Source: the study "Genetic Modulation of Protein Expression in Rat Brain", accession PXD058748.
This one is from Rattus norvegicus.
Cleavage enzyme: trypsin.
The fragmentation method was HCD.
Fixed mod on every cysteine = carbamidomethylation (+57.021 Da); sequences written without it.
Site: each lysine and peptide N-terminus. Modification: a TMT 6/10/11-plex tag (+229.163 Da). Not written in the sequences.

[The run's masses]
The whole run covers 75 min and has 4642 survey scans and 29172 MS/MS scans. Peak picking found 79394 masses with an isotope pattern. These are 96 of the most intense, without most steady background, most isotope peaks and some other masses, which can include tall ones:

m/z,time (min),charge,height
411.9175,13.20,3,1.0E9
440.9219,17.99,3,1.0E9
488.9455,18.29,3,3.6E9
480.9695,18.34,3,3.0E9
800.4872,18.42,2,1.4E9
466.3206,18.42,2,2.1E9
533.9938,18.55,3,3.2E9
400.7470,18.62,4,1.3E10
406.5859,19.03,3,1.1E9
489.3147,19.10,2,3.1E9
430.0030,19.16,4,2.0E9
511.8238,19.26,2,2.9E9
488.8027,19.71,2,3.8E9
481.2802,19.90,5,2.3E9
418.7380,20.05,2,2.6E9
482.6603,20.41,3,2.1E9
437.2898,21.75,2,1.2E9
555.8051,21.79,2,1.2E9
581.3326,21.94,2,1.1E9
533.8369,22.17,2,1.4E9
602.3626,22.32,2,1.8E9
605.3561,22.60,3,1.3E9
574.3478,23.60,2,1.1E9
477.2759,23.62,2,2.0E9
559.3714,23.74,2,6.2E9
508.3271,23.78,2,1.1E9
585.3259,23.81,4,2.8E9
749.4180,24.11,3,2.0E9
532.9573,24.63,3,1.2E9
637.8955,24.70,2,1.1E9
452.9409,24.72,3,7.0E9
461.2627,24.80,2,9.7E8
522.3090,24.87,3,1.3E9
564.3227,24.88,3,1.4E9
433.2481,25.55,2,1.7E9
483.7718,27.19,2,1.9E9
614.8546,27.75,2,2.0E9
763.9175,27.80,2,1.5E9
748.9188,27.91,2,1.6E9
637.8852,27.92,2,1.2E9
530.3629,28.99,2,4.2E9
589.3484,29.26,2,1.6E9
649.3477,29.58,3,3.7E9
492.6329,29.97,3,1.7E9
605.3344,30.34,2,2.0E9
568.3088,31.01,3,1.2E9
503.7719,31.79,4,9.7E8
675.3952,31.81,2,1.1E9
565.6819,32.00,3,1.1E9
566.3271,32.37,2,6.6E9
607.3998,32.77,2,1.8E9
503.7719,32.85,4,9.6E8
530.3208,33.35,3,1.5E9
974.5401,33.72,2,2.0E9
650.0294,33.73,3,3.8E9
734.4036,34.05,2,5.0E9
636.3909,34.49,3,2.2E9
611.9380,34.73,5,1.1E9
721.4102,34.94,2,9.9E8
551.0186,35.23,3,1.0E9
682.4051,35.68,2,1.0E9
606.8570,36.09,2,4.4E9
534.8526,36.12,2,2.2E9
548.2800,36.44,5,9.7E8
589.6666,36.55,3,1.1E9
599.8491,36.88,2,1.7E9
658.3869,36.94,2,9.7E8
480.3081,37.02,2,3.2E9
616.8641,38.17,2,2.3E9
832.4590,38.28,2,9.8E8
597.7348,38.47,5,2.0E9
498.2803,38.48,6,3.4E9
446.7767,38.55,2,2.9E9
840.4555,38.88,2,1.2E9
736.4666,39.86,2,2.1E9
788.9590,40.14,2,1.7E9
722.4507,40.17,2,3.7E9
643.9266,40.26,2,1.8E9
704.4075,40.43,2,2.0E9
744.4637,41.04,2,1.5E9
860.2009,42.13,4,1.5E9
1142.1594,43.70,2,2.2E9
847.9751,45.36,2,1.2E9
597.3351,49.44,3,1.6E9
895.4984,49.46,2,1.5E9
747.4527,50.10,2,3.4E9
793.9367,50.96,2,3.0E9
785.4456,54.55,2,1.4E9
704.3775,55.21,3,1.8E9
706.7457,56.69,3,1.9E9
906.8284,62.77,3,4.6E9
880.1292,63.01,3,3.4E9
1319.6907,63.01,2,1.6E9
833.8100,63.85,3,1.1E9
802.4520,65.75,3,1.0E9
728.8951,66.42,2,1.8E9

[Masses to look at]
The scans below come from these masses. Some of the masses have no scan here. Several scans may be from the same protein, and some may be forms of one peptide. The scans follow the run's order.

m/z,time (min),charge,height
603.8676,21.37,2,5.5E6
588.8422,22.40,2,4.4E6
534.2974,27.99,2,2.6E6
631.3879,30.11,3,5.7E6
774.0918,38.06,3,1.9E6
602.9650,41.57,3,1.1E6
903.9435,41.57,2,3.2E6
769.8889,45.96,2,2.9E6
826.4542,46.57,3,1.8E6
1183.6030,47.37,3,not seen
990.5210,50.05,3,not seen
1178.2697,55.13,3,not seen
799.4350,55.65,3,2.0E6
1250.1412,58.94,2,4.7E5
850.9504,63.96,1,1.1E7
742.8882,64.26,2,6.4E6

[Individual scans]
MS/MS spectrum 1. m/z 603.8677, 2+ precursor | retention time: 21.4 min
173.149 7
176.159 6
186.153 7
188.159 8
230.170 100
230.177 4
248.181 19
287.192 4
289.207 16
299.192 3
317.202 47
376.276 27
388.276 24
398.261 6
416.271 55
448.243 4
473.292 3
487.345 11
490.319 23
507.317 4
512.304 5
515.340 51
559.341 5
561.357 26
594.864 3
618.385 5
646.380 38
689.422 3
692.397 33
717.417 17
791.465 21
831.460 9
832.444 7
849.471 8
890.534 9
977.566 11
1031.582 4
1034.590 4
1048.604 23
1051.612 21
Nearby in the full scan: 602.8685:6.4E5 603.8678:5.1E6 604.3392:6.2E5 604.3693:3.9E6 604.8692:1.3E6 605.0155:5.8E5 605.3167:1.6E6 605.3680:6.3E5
Peak labels:
376.276,y1 +K
490.319,y2 +N
561.357,y3 +A
692.397,y4 +M
791.465,y5 +V
890.534,y6 +V
317.202,b1 +S
416.271,b2 +V
515.340,b3 +V
646.380,b4 +M
717.417,b5 +A
831.460,b6 +N
473.292,y2-NH3
398.261,b2-H2O
289.207,a1
388.276,a2
487.345,a3
618.385,a4
689.422,a5
594.864,precursor-H2O 2+
230.170,whole tag
Likeliest peptide: SVVMANK - high
Source protein: Phosphatidylinositol-3,4,5-trisphosphate-dependent Rac exchange factor 2 (Prex2, A0ABK0L6V7)

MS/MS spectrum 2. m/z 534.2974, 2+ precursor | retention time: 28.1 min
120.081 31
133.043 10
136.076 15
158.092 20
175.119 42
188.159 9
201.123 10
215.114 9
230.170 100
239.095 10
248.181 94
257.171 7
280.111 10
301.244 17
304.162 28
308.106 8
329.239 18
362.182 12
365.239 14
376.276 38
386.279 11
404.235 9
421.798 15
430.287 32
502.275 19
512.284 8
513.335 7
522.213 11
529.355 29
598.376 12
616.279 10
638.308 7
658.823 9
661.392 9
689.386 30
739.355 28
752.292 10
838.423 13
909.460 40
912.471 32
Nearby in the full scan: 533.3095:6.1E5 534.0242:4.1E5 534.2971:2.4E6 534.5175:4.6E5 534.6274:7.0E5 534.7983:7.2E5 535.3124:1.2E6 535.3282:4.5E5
Peak labels:
175.119,y1 +R
638.308,y5
739.355,y6 +T
329.239,b1 +V
430.287,b2 +T
529.355,b3 +V
689.386,b4 +C
158.092,y1-NH3
215.114,y2-NH3
362.182,y3-NH3
522.213,y4-NH3
301.244,a1
661.392,a4
120.081,imm. F
133.043,imm. C(cam)
230.170,whole tag
Likeliest peptide: VTVCFGR - high
Source protein: Partitioning defective 3 homolog (Pard3, Q9Z340)

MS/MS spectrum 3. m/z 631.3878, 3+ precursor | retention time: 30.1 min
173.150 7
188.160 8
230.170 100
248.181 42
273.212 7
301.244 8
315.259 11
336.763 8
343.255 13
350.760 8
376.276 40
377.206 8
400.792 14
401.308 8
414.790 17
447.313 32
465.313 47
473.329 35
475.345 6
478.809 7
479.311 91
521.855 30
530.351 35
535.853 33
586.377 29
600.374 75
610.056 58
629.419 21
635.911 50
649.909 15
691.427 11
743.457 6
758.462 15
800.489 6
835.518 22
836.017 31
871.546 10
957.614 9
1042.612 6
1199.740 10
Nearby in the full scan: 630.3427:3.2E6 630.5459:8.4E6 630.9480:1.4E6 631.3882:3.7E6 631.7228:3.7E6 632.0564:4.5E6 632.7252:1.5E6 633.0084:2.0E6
Peak labels:
376.276,y1 +K
447.313,y2 +A
343.255,b1 +L
350.760,b2 2+ +K
414.790,b3 2+ +Q
957.614,b4 +E
479.311,b4 2+
535.853,b5 2+ +I
1199.740,b6 +E
600.374,b6 2+
649.909,b7 2+ +V
530.351,y3-CH4SO
629.419,y4-CH4SO
758.462,y5-CH4SO
871.546,y6-CH4SO
315.259,a1
610.056,precursor-CH4SO 3+
230.170,whole tag
Likeliest peptide: LKQEIEVM[Oxidation]AK - high
Source protein: CAAX prenyl protease (Zmpste24, A6IS04)

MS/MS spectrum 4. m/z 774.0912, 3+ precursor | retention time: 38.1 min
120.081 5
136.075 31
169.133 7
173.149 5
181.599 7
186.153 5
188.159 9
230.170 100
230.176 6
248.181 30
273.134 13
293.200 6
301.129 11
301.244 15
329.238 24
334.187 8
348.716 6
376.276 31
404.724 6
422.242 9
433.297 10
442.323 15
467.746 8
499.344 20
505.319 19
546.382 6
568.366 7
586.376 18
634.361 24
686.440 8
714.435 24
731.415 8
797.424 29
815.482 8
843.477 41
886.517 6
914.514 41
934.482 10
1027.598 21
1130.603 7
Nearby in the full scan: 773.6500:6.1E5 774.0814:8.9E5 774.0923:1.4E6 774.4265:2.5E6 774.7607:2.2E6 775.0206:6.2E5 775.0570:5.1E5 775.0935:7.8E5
Peak labels:
376.276,y1 +K
505.319,y2 +E
634.361,y3 +E
797.424,y4 +Y
934.482,y5 +H
467.746,y5 2+
1130.603,y7 +PV
329.238,b1 +V
442.323,b2 +L
499.344,b3 +G
586.376,b4 +S
714.435,b5 +Q
843.477,b6 +E
914.514,b7 +A
1027.598,b8 +L
568.366,b4-H2O
301.244,a1
686.440,a5
815.482,a6
886.517,a7
273.134,int(HY-CO)
301.129,int(HY)
334.187,int(PVH)
136.075,imm. Y
230.170,whole tag
Likeliest peptide: VLGSQEALYPVHYEEK - high
Source protein: Amine oxidase [flavin-containing] A (Maoa, P21396)

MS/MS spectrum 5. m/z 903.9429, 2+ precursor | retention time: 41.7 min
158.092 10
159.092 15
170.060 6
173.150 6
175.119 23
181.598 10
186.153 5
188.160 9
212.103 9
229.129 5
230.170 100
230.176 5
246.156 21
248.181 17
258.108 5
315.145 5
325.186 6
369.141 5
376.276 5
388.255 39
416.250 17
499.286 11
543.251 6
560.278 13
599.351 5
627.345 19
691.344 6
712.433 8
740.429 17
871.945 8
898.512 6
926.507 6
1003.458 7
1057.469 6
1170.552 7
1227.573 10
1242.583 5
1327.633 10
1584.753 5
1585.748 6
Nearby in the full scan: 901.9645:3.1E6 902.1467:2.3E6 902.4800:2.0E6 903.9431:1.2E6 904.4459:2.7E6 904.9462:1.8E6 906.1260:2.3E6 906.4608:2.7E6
Peak labels:
175.119,y1 +R
246.156,y2 +A
560.278,y5 +QGE
1003.458,y8 +WQE
416.250,b1 +W
691.344,b3 +M[Oxidation]Q
158.092,y1-NH3
229.129,y2-NH3
543.251,y5-NH3
1227.573,y10-NH3
1327.633,y11-CH4SO
499.286,b2-CH4SO
627.345,b3-CH4SO
740.429,b4-CH4SO
926.507,b5-CH4SO
388.255,a1
871.945,precursor-CH4SO 2+
258.108,int(GEA)
159.092,imm. W
230.170,whole tag
Likeliest peptide: WM[Oxidation]QLWQEQGEAR - high
Source protein: NT-3 growth factor receptor (Ntrk3, Q03351)

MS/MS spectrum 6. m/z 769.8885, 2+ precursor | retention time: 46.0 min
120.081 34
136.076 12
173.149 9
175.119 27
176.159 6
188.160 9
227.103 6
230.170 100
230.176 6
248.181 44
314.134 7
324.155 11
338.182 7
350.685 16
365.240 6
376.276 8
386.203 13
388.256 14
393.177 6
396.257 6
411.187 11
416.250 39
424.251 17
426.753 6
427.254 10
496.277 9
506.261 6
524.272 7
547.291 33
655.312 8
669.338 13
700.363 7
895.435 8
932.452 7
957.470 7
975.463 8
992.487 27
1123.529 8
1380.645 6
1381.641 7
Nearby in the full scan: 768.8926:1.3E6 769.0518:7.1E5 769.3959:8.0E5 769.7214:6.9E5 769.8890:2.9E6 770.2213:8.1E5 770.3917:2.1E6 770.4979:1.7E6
Peak labels:
175.119,y1 +R
338.182,y2 +Y
669.338,y5 +SIM
895.435,y7 +PE
992.487,y8 +P
1123.529,y9 +M
416.250,b1 +W
547.291,b2 +M
957.470,b6
975.463,y8-NH3
388.256,a1
314.134,int(PES)
324.155,int(PPE)
411.187,int(PPES)
524.272,int(PPESI)
655.312,int(PPESIM)
136.076,imm. Y
230.170,whole tag
Likeliest peptide: WMPPESIMYR - high
Source protein: NT-3 growth factor receptor (Ntrk3, Q03351) (or a close relative)

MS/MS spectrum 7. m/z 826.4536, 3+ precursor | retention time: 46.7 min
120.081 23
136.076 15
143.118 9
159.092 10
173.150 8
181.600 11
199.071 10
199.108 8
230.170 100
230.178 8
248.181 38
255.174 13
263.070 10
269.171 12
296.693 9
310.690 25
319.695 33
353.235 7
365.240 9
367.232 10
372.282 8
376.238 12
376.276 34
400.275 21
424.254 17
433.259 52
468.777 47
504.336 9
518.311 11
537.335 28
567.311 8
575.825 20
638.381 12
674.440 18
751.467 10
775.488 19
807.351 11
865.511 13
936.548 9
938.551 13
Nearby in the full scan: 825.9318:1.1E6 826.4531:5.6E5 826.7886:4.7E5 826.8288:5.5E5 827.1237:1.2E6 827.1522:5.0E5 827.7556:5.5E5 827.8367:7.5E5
Peak labels:
376.276,y1 +K
504.336,y2 +Q
674.440,y4 +GL
775.488,y5 +T
938.551,y6 +Y
400.275,b2 +GL
537.335,b3 +H
269.171,b3 2+
638.381,b4 +T
319.695,b4 2+
751.467,b5 +L
376.238,b5 2+
865.511,b6 +N
433.259,b6 2+
936.548,b7 +A
468.777,b7 2+
518.311,b8 2+ +V
575.825,b9 2+ +D
310.690,b4-H2O 2+
367.232,b5-H2O 2+
424.254,b6-H2O 2+
567.311,b9-NH3 2+
372.282,a2
263.070,int(DM[Oxidation])
136.076,imm. Y
230.170,whole tag
Likeliest peptide: GLHTLNAVDM[Oxidation]ELYTGLQK - high
Source protein: NT-3 growth factor receptor (Ntrk3, Q03351)

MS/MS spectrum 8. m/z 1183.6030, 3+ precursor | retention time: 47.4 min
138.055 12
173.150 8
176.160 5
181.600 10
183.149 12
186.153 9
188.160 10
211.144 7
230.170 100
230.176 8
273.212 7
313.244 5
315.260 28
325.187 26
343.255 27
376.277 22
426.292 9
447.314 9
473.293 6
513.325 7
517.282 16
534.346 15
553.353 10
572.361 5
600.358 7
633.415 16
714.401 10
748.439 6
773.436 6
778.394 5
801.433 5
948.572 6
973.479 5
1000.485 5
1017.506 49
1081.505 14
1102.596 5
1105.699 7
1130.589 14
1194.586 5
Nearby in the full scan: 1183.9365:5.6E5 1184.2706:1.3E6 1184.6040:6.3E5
Peak labels:
376.277,y1 +K
447.314,y2 +A
534.346,y3 +S
633.415,y4 +V
748.439,y5 +D
1105.699,y6 +K
553.353,y6 2+
343.255,b1 +L
778.394,b5
1081.505,b8 +STD
1194.586,b9 +L
426.292,b2-CH4SO
513.325,b3-CH4SO
600.358,b4-CH4SO
714.401,b5-CH4SO
801.433,b6-CH4SO
1017.506,b8-CH4SO
1130.589,b9-CH4SO
315.260,a1
325.187,int(PLN)
572.361,int(KDV)
230.170,whole tag
Likeliest peptide: LM[Oxidation]SSNSTDLPLNIECFM[Oxidation]NDKDVSAK - fairly high
Source protein: Heat shock protein 105 kDa (Hsph1, Q66HA8)

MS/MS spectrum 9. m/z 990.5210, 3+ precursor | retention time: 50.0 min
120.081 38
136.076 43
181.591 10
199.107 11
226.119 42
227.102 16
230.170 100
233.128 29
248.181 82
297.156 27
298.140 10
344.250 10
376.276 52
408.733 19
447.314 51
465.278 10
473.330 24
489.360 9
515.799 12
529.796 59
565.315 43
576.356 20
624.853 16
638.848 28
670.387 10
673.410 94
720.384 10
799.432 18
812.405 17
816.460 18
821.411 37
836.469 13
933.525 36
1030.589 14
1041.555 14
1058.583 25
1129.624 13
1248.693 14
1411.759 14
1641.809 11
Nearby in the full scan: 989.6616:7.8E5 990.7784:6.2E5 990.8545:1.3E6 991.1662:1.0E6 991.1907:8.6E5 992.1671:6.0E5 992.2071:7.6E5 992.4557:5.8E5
Peak labels:
376.276,y1 +K
447.314,y2 +A
576.356,y3 +E
673.410,y4 +P
836.469,y5 +Y
933.525,y6 +P
816.460,b5
408.733,b5 2+
465.278,b6 2+ +L
1058.583,b7 +E
529.796,b7 2+
1129.624,b8 +A
565.315,b8 2+
638.848,b9 2+ +F
720.384,b10 2+ +Y
1641.809,b12 +SD
821.411,b12 2+
670.387,b4-NH3
799.432,b5-NH3
1041.555,b7-NH3
812.405,b12-H2O 2+
1030.589,a7
199.107,int(PE-CO)
226.119,int(PQ)
227.102,int(PE)
297.156,int(PQA)
298.140,int(PEA)
120.081,imm. F
136.076,imm. Y
230.170,whole tag
Likeliest peptide: RGPFELEAFYSDPQAVPYPEAK - high
Source protein: Heat shock protein 105 kDa (Hsph1, Q66HA8)

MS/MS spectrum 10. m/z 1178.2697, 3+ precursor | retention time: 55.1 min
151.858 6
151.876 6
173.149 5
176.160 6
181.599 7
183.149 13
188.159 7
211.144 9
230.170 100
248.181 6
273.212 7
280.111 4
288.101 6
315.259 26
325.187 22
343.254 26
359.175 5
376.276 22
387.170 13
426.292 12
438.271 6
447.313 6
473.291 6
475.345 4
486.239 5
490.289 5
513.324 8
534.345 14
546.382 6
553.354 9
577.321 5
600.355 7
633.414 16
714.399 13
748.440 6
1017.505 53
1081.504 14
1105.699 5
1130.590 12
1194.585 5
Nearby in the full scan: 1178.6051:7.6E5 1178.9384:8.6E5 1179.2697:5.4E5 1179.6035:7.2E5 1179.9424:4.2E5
Against scan 8, this peptide measures about 16.00 Da lighter. The peaks in common include scan 8's b9, y1, y2, y3, y4, y5, y6 and y6 2+.
Peak labels:
376.276,y1 +K
447.313,y2 +A
534.345,y3 +S
633.414,y4 +V
748.440,y5 +D
1105.699,y6 +K
553.354,y6 2+
343.254,b1 +L
490.289,b2 +M[Oxidation]
577.321,b3 +S
1081.504,b8
1194.585,b9 +L
426.292,b2-CH4SO
513.324,b3-CH4SO
600.355,b4-CH4SO
714.399,b5-CH4SO
1017.505,b8-CH4SO
1130.590,b9-CH4SO
315.259,a1
325.187,int(PLN)
438.271,int(LPLN)
230.170,whole tag
Likeliest peptide: LM[Oxidation]SSNSTDLPLNIECFMNDKDVSAK - fairly high
Source protein: Heat shock protein 105 kDa (Hsph1, Q66HA8)

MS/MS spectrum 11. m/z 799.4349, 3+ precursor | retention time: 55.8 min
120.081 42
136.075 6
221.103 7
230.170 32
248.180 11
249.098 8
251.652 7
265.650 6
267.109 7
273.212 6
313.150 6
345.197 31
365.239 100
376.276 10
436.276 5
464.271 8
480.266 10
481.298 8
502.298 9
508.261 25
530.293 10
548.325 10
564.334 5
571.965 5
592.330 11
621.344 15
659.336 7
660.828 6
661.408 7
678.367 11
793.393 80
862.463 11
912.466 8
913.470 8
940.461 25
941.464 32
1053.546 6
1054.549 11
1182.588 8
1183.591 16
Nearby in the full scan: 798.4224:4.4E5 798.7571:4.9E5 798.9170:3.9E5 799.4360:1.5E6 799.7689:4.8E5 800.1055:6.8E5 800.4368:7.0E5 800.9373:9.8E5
Peak labels:
376.276,y1 +K
548.325,y3 +GD
661.408,y4 +L
862.463,b7
120.081,imm. F
230.170,whole tag
Likeliest peptide: FVGGSGQVSEQIM[Oxidation]GLLGDK - low
Source protein: Amine oxidase [flavin-containing] A (Maoa, P21396), if the peptide is right

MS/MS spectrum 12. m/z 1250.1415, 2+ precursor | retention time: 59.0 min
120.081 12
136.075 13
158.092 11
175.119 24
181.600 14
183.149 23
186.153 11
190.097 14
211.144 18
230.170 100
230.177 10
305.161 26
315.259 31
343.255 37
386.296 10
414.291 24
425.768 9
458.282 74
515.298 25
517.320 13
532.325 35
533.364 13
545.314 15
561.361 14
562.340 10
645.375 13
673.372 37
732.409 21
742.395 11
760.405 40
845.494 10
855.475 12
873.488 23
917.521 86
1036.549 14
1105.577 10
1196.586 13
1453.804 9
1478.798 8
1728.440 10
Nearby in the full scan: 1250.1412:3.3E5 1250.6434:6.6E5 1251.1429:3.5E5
Peak labels:
175.119,y1 +R
532.325,y4 +PLF
917.521,y8
343.255,b1 +L
458.282,b2 +D
545.314,b3 +S
673.372,b4 +Q
760.405,b5 +S
873.488,b6 +L
1036.549,b7 +Y
1196.586,b8 +C
158.092,y1-NH3
305.161,y2-NH3
515.298,y4-NH3
742.395,b5-H2O
855.475,b6-H2O
315.259,a1
517.320,a3
645.375,a4
732.409,a5
845.494,a6
183.149,int(LP-CO)
211.144,int(LP)
120.081,imm. F
136.075,imm. Y
230.170,whole tag
Likeliest peptide: LDSQSLYCISADGSQLPLFR - high
Source protein: NT-3 growth factor receptor (Ntrk3, Q03351)

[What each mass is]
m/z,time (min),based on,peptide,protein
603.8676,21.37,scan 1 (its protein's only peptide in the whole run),SVVMANK,Prex2 (rests on one peptide)
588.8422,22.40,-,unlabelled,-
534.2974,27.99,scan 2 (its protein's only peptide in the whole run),VTVCFGR,Pard3 (rests on one peptide)
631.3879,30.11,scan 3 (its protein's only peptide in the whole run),LKQEIEVM[Oxidation]AK,Zmpste24 (rests on one peptide)
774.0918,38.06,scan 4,VLGSQEALYPVHYEEK,Maoa
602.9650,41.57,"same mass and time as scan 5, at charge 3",WM[Oxidation]QLWQEQGEAR,Ntrk3
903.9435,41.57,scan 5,WM[Oxidation]QLWQEQGEAR,Ntrk3
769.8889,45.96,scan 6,WMPPESIMYR,Ntrk3 (or a close relative)
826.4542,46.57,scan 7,GLHTLNAVDM[Oxidation]ELYTGLQK,Ntrk3
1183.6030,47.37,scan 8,LM[Oxidation]SSNSTDLPLNIECFM[Oxidation]NDKDVSAK,Hsph1
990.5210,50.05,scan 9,RGPFELEAFYSDPQAVPYPEAK,Hsph1
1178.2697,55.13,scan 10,LM[Oxidation]SSNSTDLPLNIECFMNDKDVSAK,Hsph1
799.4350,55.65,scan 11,FVGGSGQVSEQIM[Oxidation]GLLGDK (uncertain),"Maoa, if the peptide is right"
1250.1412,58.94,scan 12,LDSQSLYCISADGSQLPLFR,Ntrk3
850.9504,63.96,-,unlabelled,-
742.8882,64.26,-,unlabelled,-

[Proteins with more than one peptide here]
- Scans 5, 6, 7 and 12: 4 peptides of NT-3 growth factor receptor (Ntrk3, Q03351). These scans cover residues 90-107, 170-201 and 761-770 of its 864 residues. 1 of the peptides could also come from a close relative.
- Scans 8, 9 and 10: 2 peptides of Heat shock protein 105 kDa (Hsph1, Q66HA8). These scans cover residues 276-300 and 437-458 of its 858 residues.